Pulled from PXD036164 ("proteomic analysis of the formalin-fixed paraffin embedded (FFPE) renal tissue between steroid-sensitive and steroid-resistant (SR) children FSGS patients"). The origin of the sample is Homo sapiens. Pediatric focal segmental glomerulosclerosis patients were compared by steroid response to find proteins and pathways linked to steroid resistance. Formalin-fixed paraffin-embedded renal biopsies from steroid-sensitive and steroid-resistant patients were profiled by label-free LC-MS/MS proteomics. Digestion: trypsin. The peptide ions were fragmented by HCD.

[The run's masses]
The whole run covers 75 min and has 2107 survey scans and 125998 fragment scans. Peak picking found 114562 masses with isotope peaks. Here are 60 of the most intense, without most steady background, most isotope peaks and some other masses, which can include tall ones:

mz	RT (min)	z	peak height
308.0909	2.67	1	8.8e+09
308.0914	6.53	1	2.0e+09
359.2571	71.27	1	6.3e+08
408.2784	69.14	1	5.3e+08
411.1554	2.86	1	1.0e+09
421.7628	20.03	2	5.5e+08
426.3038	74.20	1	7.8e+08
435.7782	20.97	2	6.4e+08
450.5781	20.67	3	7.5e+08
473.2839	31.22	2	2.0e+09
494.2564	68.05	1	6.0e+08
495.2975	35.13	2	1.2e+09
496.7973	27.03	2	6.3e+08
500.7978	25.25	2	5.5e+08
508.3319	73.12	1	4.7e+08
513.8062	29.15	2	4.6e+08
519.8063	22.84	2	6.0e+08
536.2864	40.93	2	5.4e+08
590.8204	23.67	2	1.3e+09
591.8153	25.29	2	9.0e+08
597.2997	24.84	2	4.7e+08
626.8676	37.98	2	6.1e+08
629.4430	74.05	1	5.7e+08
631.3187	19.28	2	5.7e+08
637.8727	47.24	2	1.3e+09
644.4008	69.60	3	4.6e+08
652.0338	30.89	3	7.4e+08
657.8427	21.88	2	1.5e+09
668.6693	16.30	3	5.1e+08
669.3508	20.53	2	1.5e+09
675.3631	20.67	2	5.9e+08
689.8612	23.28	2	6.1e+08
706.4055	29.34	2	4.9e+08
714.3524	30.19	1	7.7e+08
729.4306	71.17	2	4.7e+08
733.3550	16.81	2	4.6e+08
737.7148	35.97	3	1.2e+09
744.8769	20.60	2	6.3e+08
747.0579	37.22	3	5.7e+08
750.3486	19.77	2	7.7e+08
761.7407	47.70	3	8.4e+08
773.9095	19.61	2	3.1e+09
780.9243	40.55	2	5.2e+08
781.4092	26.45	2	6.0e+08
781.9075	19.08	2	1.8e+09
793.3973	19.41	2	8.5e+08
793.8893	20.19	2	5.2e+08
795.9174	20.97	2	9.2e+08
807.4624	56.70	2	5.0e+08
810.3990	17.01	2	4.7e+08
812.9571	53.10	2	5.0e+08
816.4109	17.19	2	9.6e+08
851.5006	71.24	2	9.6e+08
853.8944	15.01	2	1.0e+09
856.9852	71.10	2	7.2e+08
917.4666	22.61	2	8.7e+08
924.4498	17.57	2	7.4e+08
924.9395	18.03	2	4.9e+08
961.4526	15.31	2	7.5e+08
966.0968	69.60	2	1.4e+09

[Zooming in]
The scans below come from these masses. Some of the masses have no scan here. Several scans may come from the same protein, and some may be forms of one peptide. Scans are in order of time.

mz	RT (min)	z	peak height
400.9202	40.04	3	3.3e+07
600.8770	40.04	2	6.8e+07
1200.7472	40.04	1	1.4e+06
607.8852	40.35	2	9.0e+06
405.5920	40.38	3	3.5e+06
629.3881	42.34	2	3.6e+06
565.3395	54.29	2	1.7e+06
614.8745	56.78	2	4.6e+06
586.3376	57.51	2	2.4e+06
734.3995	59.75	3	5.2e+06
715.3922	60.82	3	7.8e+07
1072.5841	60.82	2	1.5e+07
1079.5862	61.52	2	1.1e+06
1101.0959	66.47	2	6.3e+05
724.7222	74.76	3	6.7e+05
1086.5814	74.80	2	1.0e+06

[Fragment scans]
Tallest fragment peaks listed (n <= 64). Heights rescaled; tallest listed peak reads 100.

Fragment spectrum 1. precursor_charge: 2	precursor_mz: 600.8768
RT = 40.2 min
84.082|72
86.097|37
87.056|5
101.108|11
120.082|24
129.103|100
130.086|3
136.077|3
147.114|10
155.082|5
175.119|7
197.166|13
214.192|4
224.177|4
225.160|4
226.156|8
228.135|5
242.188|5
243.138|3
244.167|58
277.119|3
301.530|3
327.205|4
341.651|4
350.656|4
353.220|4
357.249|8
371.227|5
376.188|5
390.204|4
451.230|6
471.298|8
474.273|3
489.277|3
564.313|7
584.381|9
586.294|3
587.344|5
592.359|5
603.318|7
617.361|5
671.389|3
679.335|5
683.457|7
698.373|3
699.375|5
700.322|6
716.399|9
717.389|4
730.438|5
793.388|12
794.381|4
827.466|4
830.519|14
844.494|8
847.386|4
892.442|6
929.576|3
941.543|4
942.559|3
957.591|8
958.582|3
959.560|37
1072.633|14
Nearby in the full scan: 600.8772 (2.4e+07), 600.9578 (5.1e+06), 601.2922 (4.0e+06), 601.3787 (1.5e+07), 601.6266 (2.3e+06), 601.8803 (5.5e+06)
What each peak is:
m/z 129.103: y1-H2O
m/z 84.082: immonium K-NH3
m/z 244.167: y2
m/z 86.097: immonium L/I
m/z 959.560: y8
m/z 120.082: immonium F
m/z 830.519: y7
m/z 1072.633: y9
m/z 101.108: a1
m/z 147.114: y1
m/z 584.381: y5
m/z 226.156: y2-H2O
m/z 357.249: y3
m/z 844.494: b7
m/z 471.298: y4
m/z 957.591: b8
m/z 683.457: y6
m/z 228.135: int(LN)
m/z 242.188: b2
m/z 376.188: int(EFV)
m/z 592.359: p-NH3 2+
m/z 371.227: b3
m/z 617.361: b5
m/z 87.056: immonium N
m/z 730.438: b6
m/z 214.192: a2
m/z 353.220: b3-H2O
m/z 390.204: int(IEF)
m/z 224.177: b2-H2O
m/z 327.205: int(VLN)
m/z 827.466: b7-NH3
m/z 225.160: b2-NH3
m/z 941.543: y8-H2O
m/z 277.119: int(EF)
m/z 489.277: int(IEFV)
m/z 474.273: int(FVLN)
m/z 130.086: y1-NH3
Match: KIEFVLNLPK (confidence 99%)
Protein: Acyl-coenzyme A synthetase ACSM2B, mitochondrial (ACSM2B, Q68CK6) (or a close relative)

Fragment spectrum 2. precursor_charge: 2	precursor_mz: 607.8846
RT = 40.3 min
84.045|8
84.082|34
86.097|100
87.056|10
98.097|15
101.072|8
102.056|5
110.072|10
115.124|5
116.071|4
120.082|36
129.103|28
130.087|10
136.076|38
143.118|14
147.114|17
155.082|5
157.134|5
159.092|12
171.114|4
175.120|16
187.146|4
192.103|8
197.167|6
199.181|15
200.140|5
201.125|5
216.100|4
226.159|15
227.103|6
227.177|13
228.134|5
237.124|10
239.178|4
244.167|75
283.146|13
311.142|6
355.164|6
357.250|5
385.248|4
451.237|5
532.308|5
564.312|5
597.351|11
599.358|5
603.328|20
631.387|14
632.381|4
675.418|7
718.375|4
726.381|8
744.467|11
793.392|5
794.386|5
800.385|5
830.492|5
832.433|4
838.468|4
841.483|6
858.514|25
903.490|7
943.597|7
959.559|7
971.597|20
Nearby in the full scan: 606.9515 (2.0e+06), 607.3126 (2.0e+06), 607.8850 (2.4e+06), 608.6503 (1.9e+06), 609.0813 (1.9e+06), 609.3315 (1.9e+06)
Against scan 1, the neutral mass is about 14.02 Da heavier. The peaks in common include scan 1's y1, y2, y3 and y8. Moved by the same mass: that scan's b3 to 385.248, b5 to 631.387, b6 to 744.467, b7 to 858.514, b8 to 971.597.
What each peak is:
m/z 86.097: immonium L/I
m/z 244.167: y2
m/z 120.082: immonium F
m/z 84.082: immonium K-NH3
m/z 129.103: y1-H2O
m/z 858.514: b7
m/z 971.597: b8
m/z 147.114: y1
m/z 631.387: b5
m/z 744.467: b6
m/z 130.087: y1-NH3
m/z 87.056: immonium N
m/z 84.045: immonium E-H2O
m/z 959.559: y8
m/z 943.597: a8
m/z 841.483: b7-NH3
m/z 200.140: int(LN-CO)
m/z 115.124: a1
m/z 599.358: p-NH3 2+
m/z 102.056: immonium E
m/z 357.250: y3
m/z 228.134: int(LN)
m/z 532.308: b4
m/z 239.178: b2-NH3
m/z 385.248: b3
Match: K[Methyl]IEFVLNLPK (confidence 90%)
Protein: Acyl-coenzyme A synthetase ACSM2B, mitochondrial (ACSM2B, Q68CK6) (or a close relative)

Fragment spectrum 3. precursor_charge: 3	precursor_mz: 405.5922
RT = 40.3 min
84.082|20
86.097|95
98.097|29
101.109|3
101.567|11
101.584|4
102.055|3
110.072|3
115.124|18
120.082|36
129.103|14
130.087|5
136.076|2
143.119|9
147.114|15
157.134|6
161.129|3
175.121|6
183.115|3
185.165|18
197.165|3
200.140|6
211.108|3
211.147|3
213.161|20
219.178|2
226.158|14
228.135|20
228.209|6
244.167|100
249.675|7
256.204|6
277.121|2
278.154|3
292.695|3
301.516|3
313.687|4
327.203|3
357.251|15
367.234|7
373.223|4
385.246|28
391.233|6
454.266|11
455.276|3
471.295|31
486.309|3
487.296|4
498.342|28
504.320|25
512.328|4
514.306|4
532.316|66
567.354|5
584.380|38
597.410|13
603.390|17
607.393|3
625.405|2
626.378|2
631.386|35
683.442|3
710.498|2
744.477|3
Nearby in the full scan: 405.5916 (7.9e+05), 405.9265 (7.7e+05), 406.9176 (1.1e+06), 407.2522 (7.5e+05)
Same neutral mass as scan 2, at another charge and at about the same time. Shared peaks include that scan's b3, b4, b5, b6, y1, y2 and y3.
What each peak is:
m/z 244.167: y2
m/z 86.097: immonium L/I
m/z 532.316: b4
m/z 584.380: y5
m/z 120.082: immonium F
m/z 631.386: b5
m/z 471.295: y4
m/z 385.246: b3
m/z 504.320: a4
m/z 228.135: int(LN)
m/z 213.161: int(VL)
m/z 84.082: immonium K-NH3
m/z 115.124: a1
m/z 185.165: int(VL-CO)
m/z 603.390: a5
m/z 147.114: y1
m/z 357.251: y3
m/z 129.103: y1-H2O
m/z 226.158: y2-H2O
m/z 454.266: y4-NH3
m/z 367.234: b3-H2O
m/z 200.140: int(LN-CO)
m/z 228.209: a2
m/z 256.204: b2
m/z 567.354: y5-NH3
m/z 130.087: y1-NH3
m/z 514.306: b4-H2O
m/z 327.203: int(VLN)
m/z 102.055: immonium E
m/z 292.695: y5 2+
m/z 486.309: b8 2+
m/z 211.147: int(LP)
m/z 101.109: immonium K
m/z 683.442: y6
m/z 744.477: b6
m/z 277.121: int(EF)
Match: K[Methyl]IEFVLNLPK (confidence 90%)
Protein: Acyl-coenzyme A synthetase ACSM2B, mitochondrial (ACSM2B, Q68CK6) (or a close relative)

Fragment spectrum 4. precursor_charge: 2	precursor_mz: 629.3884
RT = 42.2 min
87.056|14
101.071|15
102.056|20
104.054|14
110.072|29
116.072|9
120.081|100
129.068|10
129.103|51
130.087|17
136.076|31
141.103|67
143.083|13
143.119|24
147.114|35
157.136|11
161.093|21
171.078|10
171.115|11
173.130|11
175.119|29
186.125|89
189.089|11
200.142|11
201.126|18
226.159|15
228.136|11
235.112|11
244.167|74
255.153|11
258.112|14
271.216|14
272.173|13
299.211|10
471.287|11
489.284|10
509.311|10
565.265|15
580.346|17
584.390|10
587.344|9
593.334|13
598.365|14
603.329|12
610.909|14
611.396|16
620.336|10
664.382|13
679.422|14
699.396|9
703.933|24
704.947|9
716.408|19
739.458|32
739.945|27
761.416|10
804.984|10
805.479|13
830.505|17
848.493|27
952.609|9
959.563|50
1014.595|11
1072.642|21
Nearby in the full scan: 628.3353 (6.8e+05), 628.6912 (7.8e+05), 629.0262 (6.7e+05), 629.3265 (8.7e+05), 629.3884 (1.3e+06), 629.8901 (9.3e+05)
Against scan 1, this peptide measures about 57.02 Da heavier. The peaks in common include scan 1's y1, y2, y4, y5, y7, y8 and y9. Moved by the same mass: that scan's b2 to 299.211, b8 to 1014.595.
What each peak is:
m/z 120.081: immonium F
m/z 186.125: b1
m/z 244.167: y2
m/z 129.103: y1-H2O
m/z 959.563: y8
m/z 147.114: y1
m/z 1072.642: y9
m/z 102.056: immonium E
m/z 130.087: y1-NH3
m/z 830.505: y7
m/z 87.056: immonium N
m/z 271.216: a2
m/z 471.287: y4
m/z 1014.595: b8
m/z 584.390: y5
m/z 299.211: b2
Match: [Carbamidomethyl]-KIEFVLNLPK (confidence 80%); or K[Carbamidomethyl]IEFVLNLPK (confidence 10%)
The site of the modification is ambiguous.
Protein: Acyl-coenzyme A synthetase ACSM2B, mitochondrial (ACSM2B, Q68CK6) (or a close relative)

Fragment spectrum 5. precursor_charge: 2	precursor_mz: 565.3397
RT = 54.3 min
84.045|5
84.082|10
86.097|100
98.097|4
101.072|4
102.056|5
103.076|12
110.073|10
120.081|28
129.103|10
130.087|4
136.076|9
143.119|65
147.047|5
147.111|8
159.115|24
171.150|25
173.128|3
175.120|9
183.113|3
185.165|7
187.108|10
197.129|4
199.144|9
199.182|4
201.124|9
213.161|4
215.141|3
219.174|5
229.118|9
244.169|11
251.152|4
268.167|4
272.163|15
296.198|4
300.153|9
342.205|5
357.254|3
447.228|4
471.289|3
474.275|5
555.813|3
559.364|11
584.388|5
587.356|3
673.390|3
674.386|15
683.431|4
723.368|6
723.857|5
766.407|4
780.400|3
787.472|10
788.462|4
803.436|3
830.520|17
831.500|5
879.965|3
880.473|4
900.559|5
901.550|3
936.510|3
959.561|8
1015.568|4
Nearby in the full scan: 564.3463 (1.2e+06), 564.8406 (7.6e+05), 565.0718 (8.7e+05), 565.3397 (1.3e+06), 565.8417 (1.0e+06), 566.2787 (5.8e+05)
Compared with scan 1, this peptide measures about 71.07 Da lighter. Recurring here: scan 1's y1, y2, y3, y4, y5, y7 and y8. Moved by the same mass: scan 1's b3 to 300.153 (b2 here).
What each peak is:
m/z 86.097: immonium L/I
m/z 143.119: a1
m/z 120.081: immonium F
m/z 830.520: y7
m/z 272.163: a2
m/z 244.169: y2
m/z 129.103: y1-H2O
m/z 84.082: immonium K-NH3
m/z 300.153: b2
m/z 959.561: y8
m/z 147.111: y1
m/z 185.165: int(VL-CO)
m/z 102.056: immonium E
m/z 584.388: y5
m/z 84.045: immonium E-H2O
m/z 474.275: int(FVLN)
m/z 213.161: int(VL)
m/z 130.087: y1-NH3
m/z 447.228: b3
m/z 471.289: y4
m/z 357.254: y3
Match: [Carbamidomethyl]-IEFVLNLPK (confidence 70%)
Protein: Acyl-coenzyme A synthetase ACSM2B, mitochondrial (ACSM2B, Q68CK6) (or a close relative), if the peptide is right

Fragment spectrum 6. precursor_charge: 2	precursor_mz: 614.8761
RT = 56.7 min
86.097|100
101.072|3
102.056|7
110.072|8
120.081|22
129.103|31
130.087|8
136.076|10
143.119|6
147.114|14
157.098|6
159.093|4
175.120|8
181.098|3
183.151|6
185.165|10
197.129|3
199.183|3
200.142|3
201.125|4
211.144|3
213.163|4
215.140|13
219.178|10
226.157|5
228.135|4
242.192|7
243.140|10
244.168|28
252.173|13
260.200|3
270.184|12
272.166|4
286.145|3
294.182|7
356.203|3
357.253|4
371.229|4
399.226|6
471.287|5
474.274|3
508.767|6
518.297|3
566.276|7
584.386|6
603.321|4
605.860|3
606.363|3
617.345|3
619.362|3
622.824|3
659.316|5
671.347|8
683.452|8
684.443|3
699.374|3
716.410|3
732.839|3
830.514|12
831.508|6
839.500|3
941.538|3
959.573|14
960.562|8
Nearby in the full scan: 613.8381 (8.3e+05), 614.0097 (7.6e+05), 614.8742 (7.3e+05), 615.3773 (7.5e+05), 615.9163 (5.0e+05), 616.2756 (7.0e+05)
Against scan 1, the neutral mass is about 28.00 Da heavier. The peaks in common include that scan's y1, y2, y3, y4, y5, y6, y7 and y8. Moved by the same mass: that scan's b2 to 270.184, b3 to 399.226.
What each peak is:
m/z 86.097: immonium L/I
m/z 129.103: a1
m/z 244.168: y2
m/z 120.081: immonium F
m/z 147.114: y1
m/z 959.573: y8
m/z 252.173: b2-H2O
m/z 830.514: y7
m/z 270.184: b2
m/z 185.165: int(VL-CO)
m/z 683.452: y6
m/z 130.087: y1-NH3
m/z 102.056: immonium E
m/z 242.192: a2
m/z 584.386: y5
m/z 183.151: int(LP-CO)
m/z 399.226: b3
m/z 226.157: y2-H2O
m/z 471.287: y4
m/z 371.229: a3
m/z 357.253: y3
m/z 228.135: int(LN)
m/z 213.163: int(VL)
m/z 941.538: y8-H2O
m/z 211.144: int(LP)
m/z 606.363: p-NH3 2+
m/z 605.860: p-H2O 2+
m/z 474.274: int(FVLN)
m/z 200.142: int(LN-CO)
Match: K[Formyl]IEFVLNLPK (confidence 80%); or [Formyl]-KIEFVLNLPK (confidence 5%)
The site of the modification is ambiguous.
Protein: Acyl-coenzyme A synthetase ACSM2B, mitochondrial (ACSM2B, Q68CK6) (or a close relative)

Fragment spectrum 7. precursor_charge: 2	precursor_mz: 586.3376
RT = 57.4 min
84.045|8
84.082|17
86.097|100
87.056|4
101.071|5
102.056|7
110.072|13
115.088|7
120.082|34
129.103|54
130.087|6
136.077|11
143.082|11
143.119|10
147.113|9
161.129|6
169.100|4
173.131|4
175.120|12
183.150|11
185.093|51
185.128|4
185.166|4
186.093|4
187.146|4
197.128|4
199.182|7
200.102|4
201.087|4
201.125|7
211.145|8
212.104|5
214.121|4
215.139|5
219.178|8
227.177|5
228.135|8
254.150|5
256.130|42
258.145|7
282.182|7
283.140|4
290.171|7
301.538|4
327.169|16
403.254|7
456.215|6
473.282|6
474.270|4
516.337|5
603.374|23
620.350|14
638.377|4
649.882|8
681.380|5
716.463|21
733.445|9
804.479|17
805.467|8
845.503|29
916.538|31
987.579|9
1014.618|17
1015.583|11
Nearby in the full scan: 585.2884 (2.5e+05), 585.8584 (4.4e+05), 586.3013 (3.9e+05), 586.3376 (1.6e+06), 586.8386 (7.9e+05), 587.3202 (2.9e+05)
What each peak is:
m/z 86.097: immonium L/I
m/z 129.103: y1-H2O
m/z 845.503: y7
m/z 603.374: y5
m/z 716.463: y6
m/z 84.082: immonium K-NH3
m/z 327.169: b4
m/z 147.113: y1
m/z 84.045: immonium E-H2O
m/z 258.145: int(LGS)
m/z 102.056: immonium E
m/z 456.215: b5
m/z 130.087: y1-NH3
m/z 212.104: b3-H2O
Match: TAGPELGSRRK (confidence 90%)
Protein: Interleukin-1 receptor-like 2 (IL1RL2, Q9HB29)

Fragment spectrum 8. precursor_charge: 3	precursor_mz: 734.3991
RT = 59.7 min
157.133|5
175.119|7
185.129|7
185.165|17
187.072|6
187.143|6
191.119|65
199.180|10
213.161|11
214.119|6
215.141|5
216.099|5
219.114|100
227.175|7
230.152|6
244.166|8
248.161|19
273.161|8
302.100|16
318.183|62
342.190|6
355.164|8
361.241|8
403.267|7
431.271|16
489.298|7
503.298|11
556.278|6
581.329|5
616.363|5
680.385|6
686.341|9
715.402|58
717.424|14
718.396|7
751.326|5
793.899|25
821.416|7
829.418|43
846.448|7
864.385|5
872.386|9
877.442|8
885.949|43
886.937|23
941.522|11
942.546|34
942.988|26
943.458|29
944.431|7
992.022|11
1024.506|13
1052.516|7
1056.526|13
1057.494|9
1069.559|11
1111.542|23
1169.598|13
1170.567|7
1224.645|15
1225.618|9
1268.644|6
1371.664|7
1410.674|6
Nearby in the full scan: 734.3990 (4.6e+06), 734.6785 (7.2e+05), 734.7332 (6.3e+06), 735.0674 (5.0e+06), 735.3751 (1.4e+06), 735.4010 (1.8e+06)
What each peak is:
m/z 219.114: b2
m/z 191.119: a2
m/z 318.183: b3
m/z 715.402: y6
m/z 829.418: y14 2+
m/z 885.949: y15 2+
m/z 793.899: y13 2+
m/z 1111.542: y9
m/z 248.161: y2
m/z 185.165: int(VI-CO)
m/z 431.271: b4
m/z 1224.645: y10
m/z 1024.506: y8
m/z 213.161: int(VI)
m/z 992.022: y17 2+
m/z 199.180: int(IL-CO)
m/z 686.341: y11 2+
m/z 361.241: y3
m/z 877.442: y15-NH3 2+
m/z 355.164: int(PEQ)
m/z 489.298: y4
m/z 185.129: int(LA)
m/z 227.175: int(IL)
m/z 1371.664: y11
m/z 556.278: y9 2+
m/z 230.152: y2-H2O
m/z 187.143: int(LT-CO)
m/z 157.133: int(LA-CO)
m/z 215.141: int(LT)
m/z 216.099: int(SQ)
Match: AFVILASQFLSH[Carbamidomethyl]DPEQLTK (confidence 70%); or AFVILASQFLSHD[Carbamidomethyl]PEQLTK (confidence 5%)
The site of the modification is ambiguous.
Protein: Acyl-coenzyme A synthetase ACSM2B, mitochondrial (ACSM2B, Q68CK6), if the peptide is right

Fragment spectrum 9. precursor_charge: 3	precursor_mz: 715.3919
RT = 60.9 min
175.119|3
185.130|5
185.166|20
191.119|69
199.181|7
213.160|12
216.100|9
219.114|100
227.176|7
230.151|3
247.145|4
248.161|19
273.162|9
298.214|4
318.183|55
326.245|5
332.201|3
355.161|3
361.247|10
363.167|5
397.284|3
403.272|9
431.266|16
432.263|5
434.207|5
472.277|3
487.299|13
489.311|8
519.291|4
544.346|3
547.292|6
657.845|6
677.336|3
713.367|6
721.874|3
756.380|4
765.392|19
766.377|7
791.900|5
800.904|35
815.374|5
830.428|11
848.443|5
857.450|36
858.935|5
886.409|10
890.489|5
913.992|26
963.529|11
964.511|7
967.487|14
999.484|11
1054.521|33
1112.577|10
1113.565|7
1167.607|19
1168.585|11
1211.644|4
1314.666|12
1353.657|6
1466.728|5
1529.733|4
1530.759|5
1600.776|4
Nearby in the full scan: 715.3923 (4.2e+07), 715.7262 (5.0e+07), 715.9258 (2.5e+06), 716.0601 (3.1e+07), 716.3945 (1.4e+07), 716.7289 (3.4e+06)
What each peak is:
m/z 219.114: b2
m/z 191.119: a2
m/z 318.183: b3
m/z 857.450: y15 2+
m/z 800.904: y14 2+
m/z 1054.521: y9
m/z 913.992: y16 2+
m/z 185.166: int(VI-CO)
m/z 765.392: y13 2+
m/z 1167.607: y10
m/z 248.161: y2
m/z 431.266: b4
m/z 967.487: y8
m/z 1314.666: y11
m/z 213.160: int(VI)
m/z 830.428: y7
m/z 963.529: y17 2+
m/z 361.247: y3
m/z 216.100: int(SQ)
m/z 403.272: a4
m/z 489.311: y4
m/z 227.176: int(IL)
m/z 199.181: int(IL-CO)
m/z 713.367: y12-NH3 2+
m/z 657.845: y11 2+
m/z 791.900: y14-H2O 2+
m/z 326.245: int(VIL)
m/z 363.167: int(SQF)
m/z 848.443: y15-H2O 2+
m/z 185.130: int(LA)
m/z 434.207: int(ASQF)
m/z 756.380: y13-H2O 2+
m/z 298.214: int(ILA)
m/z 247.145: int(FV)
m/z 397.284: int(VILA)
m/z 355.161: int(PEQ)
m/z 472.277: y4-NH3
m/z 230.151: y2-H2O
m/z 721.874: y12 2+
m/z 544.346: b5
Match: AFVILASQFLSHDPEQLTK (confidence 99%)
Protein: Acyl-coenzyme A synthetase ACSM2B, mitochondrial (ACSM2B, Q68CK6)

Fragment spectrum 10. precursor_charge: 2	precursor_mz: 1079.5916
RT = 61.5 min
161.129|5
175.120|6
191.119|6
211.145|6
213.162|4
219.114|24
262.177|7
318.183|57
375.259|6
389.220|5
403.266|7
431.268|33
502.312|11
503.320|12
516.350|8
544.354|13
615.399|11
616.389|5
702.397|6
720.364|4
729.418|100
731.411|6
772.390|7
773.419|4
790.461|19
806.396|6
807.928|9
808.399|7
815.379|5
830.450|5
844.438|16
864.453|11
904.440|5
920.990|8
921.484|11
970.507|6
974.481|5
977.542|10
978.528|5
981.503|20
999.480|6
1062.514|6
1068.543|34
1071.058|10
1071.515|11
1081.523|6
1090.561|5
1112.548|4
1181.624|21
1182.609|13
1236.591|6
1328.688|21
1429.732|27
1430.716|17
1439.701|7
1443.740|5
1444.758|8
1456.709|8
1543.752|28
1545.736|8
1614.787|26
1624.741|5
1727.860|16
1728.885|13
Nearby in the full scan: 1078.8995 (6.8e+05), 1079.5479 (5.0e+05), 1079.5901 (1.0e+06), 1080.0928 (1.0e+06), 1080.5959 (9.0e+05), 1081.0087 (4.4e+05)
What each peak is: no assignments
Match: none found

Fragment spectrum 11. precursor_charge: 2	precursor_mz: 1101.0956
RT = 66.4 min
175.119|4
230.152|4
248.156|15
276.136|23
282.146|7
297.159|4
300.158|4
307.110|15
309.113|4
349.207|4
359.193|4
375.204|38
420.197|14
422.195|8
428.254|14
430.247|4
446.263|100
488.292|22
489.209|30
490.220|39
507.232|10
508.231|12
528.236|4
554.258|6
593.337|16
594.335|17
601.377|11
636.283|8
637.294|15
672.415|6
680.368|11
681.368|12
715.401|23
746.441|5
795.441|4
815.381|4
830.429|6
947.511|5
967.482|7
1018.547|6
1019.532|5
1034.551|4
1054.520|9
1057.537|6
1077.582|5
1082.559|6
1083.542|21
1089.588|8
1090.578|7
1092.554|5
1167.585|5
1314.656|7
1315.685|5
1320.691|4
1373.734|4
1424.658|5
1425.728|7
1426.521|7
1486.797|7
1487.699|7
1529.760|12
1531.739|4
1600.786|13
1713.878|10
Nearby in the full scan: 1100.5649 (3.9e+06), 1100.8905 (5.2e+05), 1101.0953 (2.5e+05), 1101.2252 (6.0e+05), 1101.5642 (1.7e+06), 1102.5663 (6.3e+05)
Compared with scan 9, this peptide measures about 57.02 Da heavier. The peaks in common include that scan's y2, y7, y8, y9, y10 and y11. Moved by the same mass: that scan's b2 to 276.136, b3 to 375.204, b4 to 488.292, b5 to 601.377.
What each peak is:
m/z 375.204: b3
m/z 276.136: b2
m/z 715.401: y6
m/z 488.292: b4
m/z 248.156: y2
m/z 1600.786: y14
m/z 1529.760: y13
m/z 601.377: b5
m/z 1713.878: y15
m/z 1054.520: y9
m/z 1486.797: b13
m/z 1314.656: y11
m/z 967.482: y8
m/z 1425.728: y12-NH3
m/z 830.429: y7
m/z 672.415: b6
m/z 1167.585: y10
m/z 1092.554: p-NH3 2+
m/z 1019.532: b18-NH3 2+
m/z 230.152: y2-H2O
m/z 1034.551: b9
Match: [Carbamidomethyl]-AFVILASQFLSHDPEQLTK (confidence 70%)
Protein: Acyl-coenzyme A synthetase ACSM2B, mitochondrial (ACSM2B, Q68CK6), if the peptide is right

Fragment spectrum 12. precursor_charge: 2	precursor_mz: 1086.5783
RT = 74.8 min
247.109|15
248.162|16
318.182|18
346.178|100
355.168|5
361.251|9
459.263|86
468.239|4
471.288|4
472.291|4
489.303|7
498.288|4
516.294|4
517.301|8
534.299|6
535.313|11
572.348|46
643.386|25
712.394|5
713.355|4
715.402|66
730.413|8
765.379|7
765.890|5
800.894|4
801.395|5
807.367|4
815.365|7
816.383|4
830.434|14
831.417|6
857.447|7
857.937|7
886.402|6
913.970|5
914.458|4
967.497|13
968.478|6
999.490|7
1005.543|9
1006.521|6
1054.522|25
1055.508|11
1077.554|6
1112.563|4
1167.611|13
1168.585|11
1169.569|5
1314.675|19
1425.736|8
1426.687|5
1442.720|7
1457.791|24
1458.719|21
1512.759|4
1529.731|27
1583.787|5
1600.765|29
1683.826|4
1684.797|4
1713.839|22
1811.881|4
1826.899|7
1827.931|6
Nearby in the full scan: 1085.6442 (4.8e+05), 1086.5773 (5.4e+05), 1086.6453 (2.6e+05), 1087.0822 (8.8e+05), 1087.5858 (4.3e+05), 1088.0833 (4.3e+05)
Compared with scan 9, this peptide measures about 27.99 Da heavier. Shared peaks include scan 9's y7, y8, y9, y10, y11, y13 2+, y14 2+ and y15 2+. Shifted by that mass: scan 9's b2 to 247.109, b3 to 346.178, b4 to 459.263, b5 to 572.348.
What each peak is:
m/z 346.178: b3
m/z 459.263: b4
m/z 715.402: y6
m/z 572.348: b5
m/z 1600.765: y14
m/z 1529.731: y13
m/z 643.386: b6
m/z 1054.522: y9
m/z 1314.675: y11
m/z 318.182: a3
m/z 248.162: y2
m/z 247.109: b2
m/z 830.434: y7
m/z 1167.611: y10
m/z 967.497: y8
m/z 1005.543: b9
m/z 361.251: y3
m/z 730.413: b7
m/z 857.447: y15 2+
m/z 1442.720: y12
m/z 489.303: y4
m/z 765.379: y13 2+
m/z 1077.554: p-H2O 2+
m/z 1583.787: y14-NH3
m/z 801.395: y14 2+ 13C
m/z 712.394: b7-H2O
m/z 913.970: y16 2+
m/z 800.894: y14 2+
m/z 1811.881: b16
m/z 1683.826: b15
m/z 1512.759: y13-NH3
m/z 713.355: y12-NH3 2+
m/z 471.288: y4-H2O
Match: [Formyl]-AFVILASQFLSHDPEQLTK (confidence 90%)
Protein: Acyl-coenzyme A synthetase ACSM2B, mitochondrial (ACSM2B, Q68CK6)

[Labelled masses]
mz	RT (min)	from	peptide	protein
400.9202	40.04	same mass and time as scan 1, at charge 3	KIEFVLNLPK	ACSM2B (or a close relative)
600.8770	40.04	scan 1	KIEFVLNLPK	ACSM2B (or a close relative)
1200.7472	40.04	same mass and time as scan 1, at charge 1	KIEFVLNLPK	ACSM2B (or a close relative)
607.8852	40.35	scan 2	K[Methyl]IEFVLNLPK	ACSM2B (or a close relative)
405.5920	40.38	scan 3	K[Methyl]IEFVLNLPK	ACSM2B (or a close relative)
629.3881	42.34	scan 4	[Carbamidomethyl]-KIEFVLNLPK (site uncertain)	ACSM2B (or a close relative)
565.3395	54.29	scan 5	[Carbamidomethyl]-IEFVLNLPK (uncertain)	ACSM2B (or a close relative), if the peptide is right
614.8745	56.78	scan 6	K[Formyl]IEFVLNLPK (site uncertain)	ACSM2B (or a close relative)
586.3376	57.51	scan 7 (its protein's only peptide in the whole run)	TAGPELGSRRK	IL1RL2 (rests on one peptide)
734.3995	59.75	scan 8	AFVILASQFLSH[Carbamidomethyl]DPEQLTK (uncertain)	ACSM2B, if the peptide is right
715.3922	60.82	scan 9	AFVILASQFLSHDPEQLTK	ACSM2B
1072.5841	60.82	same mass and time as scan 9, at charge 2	AFVILASQFLSHDPEQLTK	ACSM2B
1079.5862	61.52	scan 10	unlabelled	-
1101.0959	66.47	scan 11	[Carbamidomethyl]-AFVILASQFLSHDPEQLTK (uncertain)	ACSM2B, if the peptide is right
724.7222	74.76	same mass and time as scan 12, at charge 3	[Formyl]-AFVILASQFLSHDPEQLTK	ACSM2B
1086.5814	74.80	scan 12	[Formyl]-AFVILASQFLSHDPEQLTK	ACSM2B

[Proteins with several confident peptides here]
- Scans 1, 2, 3, 4, 6, 9 and 12: 2 peptides of Acyl-coenzyme A synthetase ACSM2B, mitochondrial (ACSM2B, Q68CK6). These scans cover residues 507-525 and 543-552 of its 577 residues. 1 of the peptides could also come from a close relative. Scans 5, 8 and 11 may belong here too.